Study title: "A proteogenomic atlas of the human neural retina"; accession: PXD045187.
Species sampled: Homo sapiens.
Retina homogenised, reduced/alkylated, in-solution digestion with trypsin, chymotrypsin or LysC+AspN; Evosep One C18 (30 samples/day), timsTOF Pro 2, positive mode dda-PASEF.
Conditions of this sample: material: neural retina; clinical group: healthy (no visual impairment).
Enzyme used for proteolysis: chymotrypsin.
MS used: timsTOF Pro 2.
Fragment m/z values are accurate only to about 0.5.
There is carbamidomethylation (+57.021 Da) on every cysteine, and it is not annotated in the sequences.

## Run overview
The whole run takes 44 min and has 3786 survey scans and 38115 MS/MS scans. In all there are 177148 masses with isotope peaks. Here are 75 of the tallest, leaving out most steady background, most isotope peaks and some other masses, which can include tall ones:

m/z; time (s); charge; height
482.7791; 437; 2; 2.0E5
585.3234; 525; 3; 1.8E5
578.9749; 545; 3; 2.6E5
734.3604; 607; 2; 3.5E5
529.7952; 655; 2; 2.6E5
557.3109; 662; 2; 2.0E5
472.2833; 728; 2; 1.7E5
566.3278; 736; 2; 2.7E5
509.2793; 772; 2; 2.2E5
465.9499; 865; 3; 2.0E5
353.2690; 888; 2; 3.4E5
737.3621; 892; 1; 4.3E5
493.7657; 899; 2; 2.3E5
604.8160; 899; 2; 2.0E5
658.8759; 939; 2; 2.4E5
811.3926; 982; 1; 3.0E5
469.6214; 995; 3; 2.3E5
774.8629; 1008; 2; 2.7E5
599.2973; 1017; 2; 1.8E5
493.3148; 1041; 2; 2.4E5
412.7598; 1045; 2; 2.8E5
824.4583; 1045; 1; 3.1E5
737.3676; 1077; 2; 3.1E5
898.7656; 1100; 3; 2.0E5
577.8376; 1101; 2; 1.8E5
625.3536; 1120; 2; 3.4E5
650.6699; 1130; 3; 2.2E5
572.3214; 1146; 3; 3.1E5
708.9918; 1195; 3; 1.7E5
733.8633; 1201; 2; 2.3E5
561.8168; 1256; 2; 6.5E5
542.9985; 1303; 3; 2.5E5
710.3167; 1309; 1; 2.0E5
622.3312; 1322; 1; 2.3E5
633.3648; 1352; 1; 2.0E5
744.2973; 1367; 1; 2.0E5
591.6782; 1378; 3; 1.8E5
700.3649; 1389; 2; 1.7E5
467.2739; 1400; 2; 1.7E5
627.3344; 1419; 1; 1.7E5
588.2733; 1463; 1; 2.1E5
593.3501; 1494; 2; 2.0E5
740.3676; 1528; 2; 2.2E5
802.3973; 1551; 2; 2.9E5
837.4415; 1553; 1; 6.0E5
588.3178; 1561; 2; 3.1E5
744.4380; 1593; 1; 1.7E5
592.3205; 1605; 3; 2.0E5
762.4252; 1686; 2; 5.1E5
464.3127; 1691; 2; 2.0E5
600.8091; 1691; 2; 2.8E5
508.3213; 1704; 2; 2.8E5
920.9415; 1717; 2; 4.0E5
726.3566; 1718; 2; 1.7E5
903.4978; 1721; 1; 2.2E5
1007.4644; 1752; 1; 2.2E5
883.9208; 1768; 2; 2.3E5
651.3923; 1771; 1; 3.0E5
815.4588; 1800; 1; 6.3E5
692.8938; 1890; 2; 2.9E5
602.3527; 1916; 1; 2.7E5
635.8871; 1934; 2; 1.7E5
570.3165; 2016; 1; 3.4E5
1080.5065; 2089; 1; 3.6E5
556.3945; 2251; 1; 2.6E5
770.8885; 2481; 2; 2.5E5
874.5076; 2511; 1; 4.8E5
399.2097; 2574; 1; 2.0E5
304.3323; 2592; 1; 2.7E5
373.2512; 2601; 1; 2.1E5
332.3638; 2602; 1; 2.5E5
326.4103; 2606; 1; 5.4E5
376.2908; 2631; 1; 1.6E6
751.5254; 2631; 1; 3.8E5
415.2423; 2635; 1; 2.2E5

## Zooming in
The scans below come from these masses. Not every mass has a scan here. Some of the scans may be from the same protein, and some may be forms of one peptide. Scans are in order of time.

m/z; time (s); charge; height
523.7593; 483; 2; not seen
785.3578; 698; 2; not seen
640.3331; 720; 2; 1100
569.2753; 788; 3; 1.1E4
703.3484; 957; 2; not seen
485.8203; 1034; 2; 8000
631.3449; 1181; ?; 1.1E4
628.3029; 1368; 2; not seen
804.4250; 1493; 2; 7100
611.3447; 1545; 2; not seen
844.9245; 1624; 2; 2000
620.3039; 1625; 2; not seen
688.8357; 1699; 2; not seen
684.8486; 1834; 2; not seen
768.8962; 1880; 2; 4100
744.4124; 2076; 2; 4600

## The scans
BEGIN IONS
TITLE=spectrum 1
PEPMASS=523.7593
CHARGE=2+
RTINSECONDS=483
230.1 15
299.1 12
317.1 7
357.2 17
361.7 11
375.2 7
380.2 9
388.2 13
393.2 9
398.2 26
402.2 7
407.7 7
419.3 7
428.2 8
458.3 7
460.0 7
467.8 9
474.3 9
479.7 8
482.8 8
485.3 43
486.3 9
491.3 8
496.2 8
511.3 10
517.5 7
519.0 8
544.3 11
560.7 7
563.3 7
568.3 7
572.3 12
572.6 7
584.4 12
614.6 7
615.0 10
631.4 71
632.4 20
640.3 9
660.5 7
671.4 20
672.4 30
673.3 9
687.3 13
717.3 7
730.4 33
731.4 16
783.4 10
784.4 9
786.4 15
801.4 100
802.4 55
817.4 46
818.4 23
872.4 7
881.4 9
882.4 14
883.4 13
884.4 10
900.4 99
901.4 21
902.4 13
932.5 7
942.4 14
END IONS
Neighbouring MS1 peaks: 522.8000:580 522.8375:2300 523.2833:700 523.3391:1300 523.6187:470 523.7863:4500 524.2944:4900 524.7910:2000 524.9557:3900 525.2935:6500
Peaks accounted for:
- 230.1: b2
- 299.1: b3-H2O
- 317.1: b3
- 357.2: y3-H2O
- 375.2: y3
- 388.2: a4
- 398.2: b4-H2O
- 544.3: b5
- 631.4: y5
- 632.4: y5 iso1
- 672.4: b6
- 673.3: b6 iso1
- 730.4: y6
- 731.4: y6 iso1
- 783.4: b7-H2O
- 801.4: b7
- 802.4: b7 iso1
- 817.4: y7
- 818.4: y7 iso1
- 872.4: a8
- 882.4: b8-H2O
- 900.4: b8
- 901.4: b8 iso1
- 932.5: y8
Likeliest peptide: NDSVKQEVQ, 0.99
From: Dihydropyrimidinase-related protein 3 (DPYSL3, Q14195)

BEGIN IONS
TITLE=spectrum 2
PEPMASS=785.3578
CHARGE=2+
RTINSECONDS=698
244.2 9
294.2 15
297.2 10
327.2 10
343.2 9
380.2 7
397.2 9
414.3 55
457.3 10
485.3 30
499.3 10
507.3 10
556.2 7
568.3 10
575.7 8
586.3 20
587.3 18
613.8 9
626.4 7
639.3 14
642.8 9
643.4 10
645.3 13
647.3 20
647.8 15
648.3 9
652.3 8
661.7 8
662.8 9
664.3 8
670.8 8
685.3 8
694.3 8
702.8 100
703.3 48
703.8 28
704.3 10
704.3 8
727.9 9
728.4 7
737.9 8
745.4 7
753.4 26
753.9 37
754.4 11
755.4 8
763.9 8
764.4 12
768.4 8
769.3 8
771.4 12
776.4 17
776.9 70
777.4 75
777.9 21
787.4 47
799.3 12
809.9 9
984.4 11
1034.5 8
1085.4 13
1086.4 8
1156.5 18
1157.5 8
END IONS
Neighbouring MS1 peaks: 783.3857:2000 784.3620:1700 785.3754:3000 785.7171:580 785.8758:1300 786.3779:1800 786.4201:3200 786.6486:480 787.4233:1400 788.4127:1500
Peaks accounted for:
- 244.2: b2
- 294.2: y2
- 297.2: b3-H2O
- 397.2: b4-NH3
- 414.3: b4
- 457.3: a5
- 485.3: b5
- 568.3: b6-H2O
- 586.3: b6
- 626.4: b7-NH3
- 643.4: b7
- 652.3: y5
- 702.8: b13 2+
- 727.9: y13 2+
- 753.4: b8-H2O
- 771.4: b8
- 776.4: precursor-H2O 2+
- 799.3: y6
- 984.4: y8
- 1085.4: y9
- 1086.4: y9 iso1
- 1156.5: y10
- 1157.5: y10 iso1
Likeliest peptide: DKAVATGKM[Oxidation]DENQF, 0.99
From: Dihydropyrimidinase-related protein 3 (DPYSL3, Q14195) (or a close relative)

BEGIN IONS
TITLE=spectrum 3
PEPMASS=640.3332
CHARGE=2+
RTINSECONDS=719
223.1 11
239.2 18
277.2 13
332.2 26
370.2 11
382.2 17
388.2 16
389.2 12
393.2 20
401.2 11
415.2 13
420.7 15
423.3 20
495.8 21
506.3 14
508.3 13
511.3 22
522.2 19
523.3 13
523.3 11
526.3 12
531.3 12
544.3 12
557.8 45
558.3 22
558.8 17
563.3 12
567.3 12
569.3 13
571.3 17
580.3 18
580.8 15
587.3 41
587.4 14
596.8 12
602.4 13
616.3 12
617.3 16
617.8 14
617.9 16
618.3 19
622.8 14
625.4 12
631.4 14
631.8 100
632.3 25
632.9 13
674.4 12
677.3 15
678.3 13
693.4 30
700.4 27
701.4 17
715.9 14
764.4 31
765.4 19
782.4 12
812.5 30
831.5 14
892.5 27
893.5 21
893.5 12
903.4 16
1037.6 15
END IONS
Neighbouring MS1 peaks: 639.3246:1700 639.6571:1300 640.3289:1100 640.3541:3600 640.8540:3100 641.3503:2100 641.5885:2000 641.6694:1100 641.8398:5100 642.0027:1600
Peaks accounted for:
- 370.2: b4-H2O
- 388.2: b4
- 506.3: y4-NH3
- 523.3: y4
- 557.8: b11 2+
- 563.3: y5-NH3
- 569.3: b6-H2O
- 580.3: y5
- 587.3: b6
- 596.8: y11 2+
- 631.4: precursor-H2O 2+
- 693.4: y6
- 700.4: b7
- 764.4: y7
- 765.4: y7 iso1
- 892.5: y8
Likeliest peptide: STAQKAIGKDNF, 0.99
From: Dihydropyrimidinase-related protein 3 (DPYSL3, Q14195)

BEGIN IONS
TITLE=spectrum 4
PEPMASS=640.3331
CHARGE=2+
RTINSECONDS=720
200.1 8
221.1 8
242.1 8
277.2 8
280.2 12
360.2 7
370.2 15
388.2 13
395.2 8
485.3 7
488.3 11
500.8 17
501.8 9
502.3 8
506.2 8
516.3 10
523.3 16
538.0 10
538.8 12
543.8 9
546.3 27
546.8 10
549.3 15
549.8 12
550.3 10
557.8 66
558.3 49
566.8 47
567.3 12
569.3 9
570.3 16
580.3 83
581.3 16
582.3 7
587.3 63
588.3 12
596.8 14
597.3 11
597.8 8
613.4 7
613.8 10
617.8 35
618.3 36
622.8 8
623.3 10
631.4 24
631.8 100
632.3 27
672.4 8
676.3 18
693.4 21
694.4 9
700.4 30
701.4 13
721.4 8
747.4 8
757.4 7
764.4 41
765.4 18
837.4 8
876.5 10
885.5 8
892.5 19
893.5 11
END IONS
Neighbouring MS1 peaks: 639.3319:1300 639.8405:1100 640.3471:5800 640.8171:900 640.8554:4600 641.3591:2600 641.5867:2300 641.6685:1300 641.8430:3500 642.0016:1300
The same precursor as scan 3 and at about the same time. The peaks in common include that scan's b7, b11 2+, y4, y5, y6, y7, y8 and y11 2+.
Peaks accounted for:
- 242.1: b3-H2O
- 280.2: y2
- 360.2: a4
- 370.2: b4-H2O
- 388.2: b4
- 395.2: y3
- 488.3: a5
- 506.2: y4-NH3
- 516.3: b5
- 523.3: y4
- 546.3: y10 2+
- 557.8: b11 2+
- 569.3: b6-H2O
- 570.3: b6-NH3
- 580.3: y5
- 581.3: y5 iso1
- 587.3: b6
- 588.3: b6 iso1
- 596.8: y11 2+
- 631.4: precursor-H2O 2+
- 672.4: a7
- 676.3: y6-NH3
- 693.4: y6
- 694.4: y6 iso1
- 700.4: b7
- 701.4: b7 iso1
- 747.4: y7-NH3
- 757.4: b8
- 764.4: y7
- 765.4: y7 iso1
- 885.5: b9
- 892.5: y8
- 893.5: y8 iso1
Likeliest peptide: STAQKAIGKDNF, 0.99
From: Dihydropyrimidinase-related protein 3 (DPYSL3, Q14195)

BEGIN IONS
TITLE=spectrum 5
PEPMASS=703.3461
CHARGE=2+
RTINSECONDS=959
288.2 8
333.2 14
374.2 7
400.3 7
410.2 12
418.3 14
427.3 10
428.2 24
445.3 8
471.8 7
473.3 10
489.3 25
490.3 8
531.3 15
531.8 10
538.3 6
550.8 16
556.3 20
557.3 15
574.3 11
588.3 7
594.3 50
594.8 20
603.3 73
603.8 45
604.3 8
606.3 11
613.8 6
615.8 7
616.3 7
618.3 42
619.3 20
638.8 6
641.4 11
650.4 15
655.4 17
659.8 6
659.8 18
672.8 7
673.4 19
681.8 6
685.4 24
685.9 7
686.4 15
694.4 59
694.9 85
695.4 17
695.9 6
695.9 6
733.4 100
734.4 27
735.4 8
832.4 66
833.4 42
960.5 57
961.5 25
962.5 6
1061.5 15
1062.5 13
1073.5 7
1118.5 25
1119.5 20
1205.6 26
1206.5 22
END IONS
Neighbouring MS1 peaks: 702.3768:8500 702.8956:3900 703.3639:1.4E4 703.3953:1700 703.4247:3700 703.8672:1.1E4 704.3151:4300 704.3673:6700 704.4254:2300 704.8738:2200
Peaks accounted for:
- 288.2: b3
- 333.2: y3
- 418.3: a5
- 428.2: b5-H2O
- 471.8: y9-H2O 2+
- 489.3: y5
- 490.3: y5 iso1
- 531.3: y10 2+
- 556.3: b6-H2O
- 574.3: b6
- 594.3: y12-H2O 2+
- 603.3: y12 2+
- 618.3: y6
- 619.3: y6 iso1
- 655.4: b7-H2O
- 659.8: y13 2+
- 673.4: b7
- 694.4: precursor-H2O 2+
- 733.4: y7
- 734.4: y7 iso1
- 832.4: y8
- 833.4: y8 iso1
- 960.5: y9
- 961.5: y9 iso1
- 1061.5: y10
- 1062.5: y10 iso1
- 1073.5: b11
- 1118.5: y11
- 1119.5: y11 iso1
- 1205.6: y12
- 1206.5: y12 iso1
Likeliest peptide: SLSGTQVDEGVRSA, 0.99
From: Dihydropyrimidinase-related protein 3 (DPYSL3, Q14195)

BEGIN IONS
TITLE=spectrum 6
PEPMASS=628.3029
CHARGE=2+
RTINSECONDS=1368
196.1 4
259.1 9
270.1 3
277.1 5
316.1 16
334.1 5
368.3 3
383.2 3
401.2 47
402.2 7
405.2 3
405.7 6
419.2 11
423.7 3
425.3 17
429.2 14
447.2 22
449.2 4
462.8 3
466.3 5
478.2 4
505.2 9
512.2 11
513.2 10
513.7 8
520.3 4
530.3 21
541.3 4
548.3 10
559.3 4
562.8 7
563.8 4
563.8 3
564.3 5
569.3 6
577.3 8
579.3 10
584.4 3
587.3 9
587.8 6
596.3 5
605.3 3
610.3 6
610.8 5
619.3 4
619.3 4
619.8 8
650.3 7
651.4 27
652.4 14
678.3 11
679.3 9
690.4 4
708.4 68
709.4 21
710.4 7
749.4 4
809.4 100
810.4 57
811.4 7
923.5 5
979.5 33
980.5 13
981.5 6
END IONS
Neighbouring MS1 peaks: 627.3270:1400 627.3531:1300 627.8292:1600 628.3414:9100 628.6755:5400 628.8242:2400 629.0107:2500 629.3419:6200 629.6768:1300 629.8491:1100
Peaks accounted for:
- 259.1: b2-H2O
- 277.1: b2
- 316.1: b3-H2O
- 334.1: b3
- 368.3: y3
- 405.2: y8 2+
- 419.2: a4
- 425.3: y4
- 429.2: b4-H2O
- 447.2: b4
- 520.3: a5
- 530.3: b5-H2O
- 548.3: b5
- 577.3: a6
- 587.3: b6-H2O
- 605.3: b6
- 619.3: precursor-H2O 2+
- 651.4: y6
- 652.4: y6 iso1
- 690.4: y7-H2O
- 708.4: y7
- 709.4: y7 iso1
- 809.4: y8
- 810.4: y8 iso1
- 979.5: y10
- 980.5: y10 iso1
Likeliest peptide: EM[Oxidation]GITGPEGHVL, 0.99
From: Dihydropyrimidinase-related protein 3 (DPYSL3, Q14195)

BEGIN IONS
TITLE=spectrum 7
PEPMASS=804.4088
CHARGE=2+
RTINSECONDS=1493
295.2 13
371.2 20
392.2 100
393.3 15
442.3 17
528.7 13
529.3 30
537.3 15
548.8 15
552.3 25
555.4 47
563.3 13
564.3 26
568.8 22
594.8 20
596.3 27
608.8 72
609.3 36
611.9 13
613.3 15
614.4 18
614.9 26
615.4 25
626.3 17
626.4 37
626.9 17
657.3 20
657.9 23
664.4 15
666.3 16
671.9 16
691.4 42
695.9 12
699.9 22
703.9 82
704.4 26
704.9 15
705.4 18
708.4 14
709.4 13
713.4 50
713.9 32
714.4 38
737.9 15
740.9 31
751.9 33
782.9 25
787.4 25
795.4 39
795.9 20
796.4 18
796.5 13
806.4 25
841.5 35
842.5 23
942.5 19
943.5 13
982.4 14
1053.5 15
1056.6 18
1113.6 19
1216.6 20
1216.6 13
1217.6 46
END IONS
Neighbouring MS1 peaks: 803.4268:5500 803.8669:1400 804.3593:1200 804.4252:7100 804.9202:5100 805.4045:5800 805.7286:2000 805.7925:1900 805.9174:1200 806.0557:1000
Peaks accounted for:
- 295.2: y2
- 392.2: y3
- 393.3: y3 iso1
- 442.3: b4
- 537.3: b5-H2O
- 552.3: y4
- 555.4: b5
- 608.8: b11 2+
- 626.4: b6
- 666.3: y5
- 713.4: b7
- 713.9: b13 2+
- 795.4: precursor-H2O 2+
- 841.5: b8
- 842.5: b8 iso1
- 942.5: b9
- 943.5: b9 iso1
- 982.4: y8
- 1053.5: y9
- 1056.6: b10
- 1216.6: b11
Likeliest peptide: RAITIASQTNCPLY, 0.99
From: Dihydropyrimidinase-related protein 3 (DPYSL3, Q14195)

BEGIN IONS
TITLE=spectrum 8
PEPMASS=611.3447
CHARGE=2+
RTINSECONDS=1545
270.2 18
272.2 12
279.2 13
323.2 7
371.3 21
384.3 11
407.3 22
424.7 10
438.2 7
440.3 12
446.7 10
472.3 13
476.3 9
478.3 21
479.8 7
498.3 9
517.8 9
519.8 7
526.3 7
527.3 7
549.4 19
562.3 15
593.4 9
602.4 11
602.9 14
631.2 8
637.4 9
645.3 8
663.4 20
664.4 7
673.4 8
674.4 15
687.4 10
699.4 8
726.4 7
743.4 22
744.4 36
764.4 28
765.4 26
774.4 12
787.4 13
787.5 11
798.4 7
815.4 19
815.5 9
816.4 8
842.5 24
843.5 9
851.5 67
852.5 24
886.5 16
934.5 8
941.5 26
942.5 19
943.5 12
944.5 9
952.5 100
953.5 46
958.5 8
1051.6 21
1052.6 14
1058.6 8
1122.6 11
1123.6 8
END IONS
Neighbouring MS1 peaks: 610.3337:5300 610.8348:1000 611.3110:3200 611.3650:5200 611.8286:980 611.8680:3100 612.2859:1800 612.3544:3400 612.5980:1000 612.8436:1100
Peaks accounted for:
- 270.2: b3
- 279.2: y2
- 371.3: b4
- 407.3: y3
- 440.3: b5-H2O
- 478.3: y4
- 526.3: y10 2+
- 549.4: y5
- 602.4: precursor-H2O 2+
- 663.4: y6
- 664.4: y6 iso1
- 673.4: b7
- 726.4: b8-H2O
- 744.4: b8
- 764.4: y7
- 787.4: a9
- 798.4: b9-NH3
- 815.4: b9
- 851.5: y8
- 852.5: y8 iso1
- 934.5: y9-H2O
- 952.5: y9
- 953.5: y9 iso1
- 1051.6: y10
- 1052.6: y10 iso1
- 1122.6: y11
- 1123.6: y11 iso1
Likeliest peptide: VAVTSTNAAKIF, 0.99
From: Dihydropyrimidinase-related protein 3 (DPYSL3, Q14195) (or a close relative)

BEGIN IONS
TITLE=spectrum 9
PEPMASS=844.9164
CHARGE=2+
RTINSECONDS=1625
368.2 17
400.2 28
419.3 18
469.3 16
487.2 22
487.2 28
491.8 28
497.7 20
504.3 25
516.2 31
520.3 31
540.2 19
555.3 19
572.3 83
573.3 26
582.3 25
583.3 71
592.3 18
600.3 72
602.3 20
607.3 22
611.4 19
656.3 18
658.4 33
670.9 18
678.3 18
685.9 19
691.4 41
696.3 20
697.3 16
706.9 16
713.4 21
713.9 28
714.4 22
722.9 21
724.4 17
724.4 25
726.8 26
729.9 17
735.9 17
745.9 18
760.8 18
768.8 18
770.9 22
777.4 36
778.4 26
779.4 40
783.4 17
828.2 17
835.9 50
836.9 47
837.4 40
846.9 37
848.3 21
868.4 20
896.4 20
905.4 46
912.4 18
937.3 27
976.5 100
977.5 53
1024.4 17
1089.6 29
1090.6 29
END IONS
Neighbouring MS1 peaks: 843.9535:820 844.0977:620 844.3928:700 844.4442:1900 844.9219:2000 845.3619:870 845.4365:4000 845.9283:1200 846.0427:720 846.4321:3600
Peaks accounted for:
- 419.3: y3
- 469.3: b5-H2O
- 487.2: b5
- 520.3: y4
- 572.3: a6
- 582.3: b6-H2O
- 583.3: b6-NH3
- 600.3: b6
- 696.3: b7-NH3
- 713.4: b7
- 777.4: y6
- 779.4: b14 2+
- 835.9: precursor-H2O 2+
- 905.4: y7
- 912.4: b9
- 976.5: y8
- 977.5: y8 iso1
- 1024.4: b10-NH3
- 1089.6: y9
Likeliest peptide: AENGDIIAQEQTRML, 0.99
From: Dihydropyrimidinase-related protein 3 (DPYSL3, Q14195)

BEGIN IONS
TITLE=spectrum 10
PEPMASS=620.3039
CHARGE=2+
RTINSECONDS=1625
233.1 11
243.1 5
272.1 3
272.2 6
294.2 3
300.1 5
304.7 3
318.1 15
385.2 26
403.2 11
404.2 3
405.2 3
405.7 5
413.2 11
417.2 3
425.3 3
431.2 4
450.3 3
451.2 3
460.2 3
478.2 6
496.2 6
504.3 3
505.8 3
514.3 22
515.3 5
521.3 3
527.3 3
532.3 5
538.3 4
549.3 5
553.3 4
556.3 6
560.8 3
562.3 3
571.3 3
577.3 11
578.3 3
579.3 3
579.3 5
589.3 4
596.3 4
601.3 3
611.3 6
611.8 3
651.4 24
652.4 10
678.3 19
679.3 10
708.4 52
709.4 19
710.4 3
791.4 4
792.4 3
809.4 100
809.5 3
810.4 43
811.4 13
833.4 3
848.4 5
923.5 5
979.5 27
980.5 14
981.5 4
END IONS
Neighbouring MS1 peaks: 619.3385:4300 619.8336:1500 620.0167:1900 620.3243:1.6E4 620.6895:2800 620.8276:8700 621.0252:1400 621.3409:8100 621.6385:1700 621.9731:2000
Compared with scan 6, this peptide measures about 16.00 Da lighter. Recurring here: that scan's y4, y6, y7, y8 and y10. Shifted by that mass: that scan's b3 to 318.1, b4 to 431.2, b5 to 532.3, b6 to 589.3.
Peaks accounted for:
- 233.1: a2
- 243.1: b2-H2O
- 300.1: b3-H2O
- 318.1: b3
- 403.2: a4
- 413.2: b4-H2O
- 425.3: y4
- 431.2: b4
- 504.3: a5
- 514.3: b5-H2O
- 532.3: b5
- 571.3: b6-H2O
- 589.3: b6
- 651.4: y6
- 652.4: y6 iso1
- 708.4: y7
- 709.4: y7 iso1
- 791.4: y8-H2O
- 809.4: y8
- 979.5: y10
- 980.5: y10 iso1
Likeliest peptide: EMGITGPEGHVL, 0.99
From: Dihydropyrimidinase-related protein 3 (DPYSL3, Q14195)

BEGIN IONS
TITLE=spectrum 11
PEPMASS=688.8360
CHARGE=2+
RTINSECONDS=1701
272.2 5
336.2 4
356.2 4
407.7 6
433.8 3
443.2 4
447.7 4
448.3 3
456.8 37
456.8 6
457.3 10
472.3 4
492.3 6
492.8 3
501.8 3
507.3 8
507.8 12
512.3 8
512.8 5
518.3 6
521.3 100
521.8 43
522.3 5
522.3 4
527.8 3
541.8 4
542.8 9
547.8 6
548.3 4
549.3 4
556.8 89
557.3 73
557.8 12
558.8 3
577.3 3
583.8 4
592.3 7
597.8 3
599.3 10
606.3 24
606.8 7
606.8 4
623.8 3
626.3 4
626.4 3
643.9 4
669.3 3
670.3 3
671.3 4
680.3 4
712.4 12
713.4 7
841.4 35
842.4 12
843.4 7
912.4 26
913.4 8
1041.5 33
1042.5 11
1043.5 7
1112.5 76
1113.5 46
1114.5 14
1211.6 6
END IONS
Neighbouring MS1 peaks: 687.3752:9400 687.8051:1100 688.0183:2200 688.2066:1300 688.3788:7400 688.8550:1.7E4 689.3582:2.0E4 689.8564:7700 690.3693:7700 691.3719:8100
Peaks accounted for:
- 336.2: y3
- 456.8: b8 2+
- 512.3: b9-H2O 2+
- 518.3: y5-H2O
- 521.3: b9 2+
- 556.8: b10 2+
- 599.3: b5
- 606.3: b11 2+
- 712.4: b6
- 841.4: b7
- 842.4: b7 iso1
- 912.4: b8
- 913.4: b8 iso1
- 1041.5: b9
- 1042.5: b9 iso1
- 1112.5: b10
- 1113.5: b10 iso1
- 1211.6: b11
Likeliest peptide: SRPEELEAEAVF, 0.99
From: Dihydropyrimidinase-related protein 3 (DPYSL3, Q14195) (or a close relative)

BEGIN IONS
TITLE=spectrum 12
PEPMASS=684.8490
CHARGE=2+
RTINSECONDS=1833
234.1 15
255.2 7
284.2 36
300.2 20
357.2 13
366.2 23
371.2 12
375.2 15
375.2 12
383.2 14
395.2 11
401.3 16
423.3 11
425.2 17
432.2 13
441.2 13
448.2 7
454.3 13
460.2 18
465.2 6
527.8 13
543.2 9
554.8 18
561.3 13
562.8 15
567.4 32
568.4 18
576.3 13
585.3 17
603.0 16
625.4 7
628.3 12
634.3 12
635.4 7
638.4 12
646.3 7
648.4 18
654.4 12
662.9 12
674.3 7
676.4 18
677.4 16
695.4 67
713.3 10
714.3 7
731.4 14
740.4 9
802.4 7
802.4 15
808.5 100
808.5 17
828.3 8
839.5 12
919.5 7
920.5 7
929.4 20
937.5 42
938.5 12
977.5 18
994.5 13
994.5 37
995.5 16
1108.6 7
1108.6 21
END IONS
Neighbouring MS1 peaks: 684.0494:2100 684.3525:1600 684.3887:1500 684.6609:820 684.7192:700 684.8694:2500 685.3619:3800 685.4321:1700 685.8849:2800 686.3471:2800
Peaks accounted for:
- 234.1: a2
- 255.2: y2
- 357.2: b3-H2O
- 366.2: y3-NH3
- 375.2: b3
- 383.2: y3
- 432.2: b4
- 454.3: y4
- 543.2: b5-H2O
- 561.3: b5
- 567.4: y5
- 625.4: y12-H2O 2+
- 634.3: y12 2+
- 638.4: y6
- 646.3: a6
- 674.3: b6
- 695.4: y7
- 713.3: b7-H2O
- 731.4: b7
- 802.4: b8
- 808.5: y8
- 919.5: y9-H2O
- 920.5: y9-NH3
- 937.5: y9
- 938.5: y9 iso1
- 977.5: y10-NH3
- 994.5: y10
- 995.5: y10 iso1
Likeliest peptide: TCLGELGAIAQVH, 0.99
From: Dihydropyrimidinase-related protein 3 (DPYSL3, Q14195)

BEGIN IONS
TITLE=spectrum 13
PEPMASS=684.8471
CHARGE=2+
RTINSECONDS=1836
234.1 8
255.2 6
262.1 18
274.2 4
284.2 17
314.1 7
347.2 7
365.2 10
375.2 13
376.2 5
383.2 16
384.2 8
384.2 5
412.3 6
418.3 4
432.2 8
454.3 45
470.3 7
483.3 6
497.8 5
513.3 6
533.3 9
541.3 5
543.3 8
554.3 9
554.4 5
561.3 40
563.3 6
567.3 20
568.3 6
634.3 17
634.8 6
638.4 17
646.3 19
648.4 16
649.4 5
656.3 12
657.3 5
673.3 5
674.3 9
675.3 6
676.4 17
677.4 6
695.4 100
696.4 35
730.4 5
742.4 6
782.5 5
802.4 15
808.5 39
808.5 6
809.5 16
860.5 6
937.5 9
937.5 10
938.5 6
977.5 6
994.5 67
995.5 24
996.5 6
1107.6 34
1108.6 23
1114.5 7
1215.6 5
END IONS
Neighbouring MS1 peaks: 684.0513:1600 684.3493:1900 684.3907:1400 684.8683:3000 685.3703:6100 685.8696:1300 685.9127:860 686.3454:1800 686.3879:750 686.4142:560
The same precursor as scan 12 and at about the same time. The peaks in common include that scan's y4, y5, y6, y7, y8, y9, y10 and y12 2+.
Peaks accounted for:
- 234.1: a2
- 255.2: y2
- 262.1: b2
- 347.2: a3
- 365.2: y3-H2O
- 375.2: b3
- 376.2: b3 iso1
- 383.2: y3
- 432.2: b4
- 454.3: y4
- 497.8: y10 2+
- 533.3: a5
- 543.3: b5-H2O
- 554.3: y11 2+
- 561.3: b5
- 567.3: y5
- 568.3: y5 iso1
- 634.3: y12 2+
- 638.4: y6
- 646.3: a6
- 656.3: b6-H2O
- 674.3: b6
- 695.4: y7
- 696.4: y7 iso1
- 802.4: b8
- 808.5: y8
- 937.5: y9
- 938.5: y9 iso1
- 977.5: y10-NH3
- 994.5: y10
- 995.5: y10 iso1
- 1107.6: y11
- 1108.6: y11 iso1
- 1114.5: b11
Likeliest peptide: TCLGELGAIAQVH, 0.99
From: Dihydropyrimidinase-related protein 3 (DPYSL3, Q14195)

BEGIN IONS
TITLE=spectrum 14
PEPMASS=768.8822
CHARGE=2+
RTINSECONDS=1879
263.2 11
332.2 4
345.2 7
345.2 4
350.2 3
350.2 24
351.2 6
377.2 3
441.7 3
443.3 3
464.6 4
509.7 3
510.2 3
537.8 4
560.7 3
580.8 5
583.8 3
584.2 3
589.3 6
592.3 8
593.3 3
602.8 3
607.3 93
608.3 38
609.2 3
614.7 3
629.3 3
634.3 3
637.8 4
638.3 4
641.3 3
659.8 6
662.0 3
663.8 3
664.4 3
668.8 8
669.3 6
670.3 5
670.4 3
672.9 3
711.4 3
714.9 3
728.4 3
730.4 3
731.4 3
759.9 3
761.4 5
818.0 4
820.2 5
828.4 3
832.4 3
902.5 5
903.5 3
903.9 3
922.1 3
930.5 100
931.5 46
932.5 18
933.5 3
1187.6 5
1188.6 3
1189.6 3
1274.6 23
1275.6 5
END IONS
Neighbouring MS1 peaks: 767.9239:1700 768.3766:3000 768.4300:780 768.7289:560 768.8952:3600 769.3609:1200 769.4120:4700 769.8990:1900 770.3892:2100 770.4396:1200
Peaks accounted for:
- 263.2: y2
- 332.2: y3-H2O
- 350.2: y3
- 351.2: y3 iso1
- 510.2: y4
- 589.3: y5-H2O
- 607.3: y5
- 608.3: y5 iso1
- 668.8: y12 2+
- 670.3: b7
- 759.9: precursor-H2O 2+
- 902.5: a9
- 930.5: b9
- 931.5: b9 iso1
- 1187.6: b11
- 1188.6: b11 iso1
- 1274.6: b12
- 1275.6: b12 iso1
Likeliest peptide: VTQGAGRFIPCSPF, 0.90
From: Dihydropyrimidinase-related protein 3 (DPYSL3, Q14195)

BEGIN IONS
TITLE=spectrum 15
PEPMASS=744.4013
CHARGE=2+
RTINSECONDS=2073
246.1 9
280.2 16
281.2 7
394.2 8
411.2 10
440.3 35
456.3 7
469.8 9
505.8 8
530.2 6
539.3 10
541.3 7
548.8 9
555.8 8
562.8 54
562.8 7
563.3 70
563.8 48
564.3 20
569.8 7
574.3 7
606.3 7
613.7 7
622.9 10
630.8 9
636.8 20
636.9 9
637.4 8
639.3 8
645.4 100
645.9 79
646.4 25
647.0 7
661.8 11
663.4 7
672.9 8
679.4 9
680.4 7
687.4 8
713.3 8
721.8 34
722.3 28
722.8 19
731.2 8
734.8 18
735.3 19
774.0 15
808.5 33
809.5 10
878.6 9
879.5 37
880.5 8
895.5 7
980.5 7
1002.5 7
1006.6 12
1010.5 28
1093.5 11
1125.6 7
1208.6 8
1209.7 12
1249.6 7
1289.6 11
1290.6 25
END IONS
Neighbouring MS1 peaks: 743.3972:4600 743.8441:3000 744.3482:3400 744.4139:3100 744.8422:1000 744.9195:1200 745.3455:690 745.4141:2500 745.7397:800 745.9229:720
Peaks accounted for:
- 280.2: y2
- 394.2: y3-NH3
- 411.2: y3
- 539.3: b10 2+
- 645.4: y11 2+
- 661.8: b12 2+
- 735.3: precursor-H2O 2+
- 980.5: y8
- 1006.6: b9
- 1093.5: y9
- 1208.6: b11
- 1289.6: y11
Likeliest peptide: VVPVIRNVEAMNF, 0.99
From: Dihydrolipoyllysine-residue succinyltransferase component of 2-oxoglutarate dehydrogenase complex, mitochondrial (DLST, P36957)

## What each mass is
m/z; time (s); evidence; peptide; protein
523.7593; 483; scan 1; NDSVKQEVQ; DPYSL3
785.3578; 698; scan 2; DKAVATGKM[Oxidation]DENQF; DPYSL3 (or a close relative)
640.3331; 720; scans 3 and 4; STAQKAIGKDNF; DPYSL3
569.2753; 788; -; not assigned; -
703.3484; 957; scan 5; SLSGTQVDEGVRSA; DPYSL3
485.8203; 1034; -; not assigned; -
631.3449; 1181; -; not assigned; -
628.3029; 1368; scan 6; EM[Oxidation]GITGPEGHVL; DPYSL3
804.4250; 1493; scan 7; RAITIASQTNCPLY; DPYSL3
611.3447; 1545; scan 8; VAVTSTNAAKIF; DPYSL3 (or a close relative)
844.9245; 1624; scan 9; AENGDIIAQEQTRML; DPYSL3
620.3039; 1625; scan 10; EMGITGPEGHVL; DPYSL3
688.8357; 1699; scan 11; SRPEELEAEAVF; DPYSL3 (or a close relative)
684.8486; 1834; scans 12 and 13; TCLGELGAIAQVH; DPYSL3
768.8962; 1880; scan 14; VTQGAGRFIPCSPF; DPYSL3
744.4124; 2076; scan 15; VVPVIRNVEAMNF; DLST

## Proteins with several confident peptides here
- Scans 1, 2, 3, 4, 5, 6, 7, 8, 9, 10, 11, 12, 13 and 14: 11 peptides of Dihydropyrimidinase-related protein 3 (DPYSL3, Q14195). These scans cover residues 145-153, 186-251, 337-348, 367-392, 461-474 and 539-552 of its 570 residues. 3 of the peptides could also come from a close relative.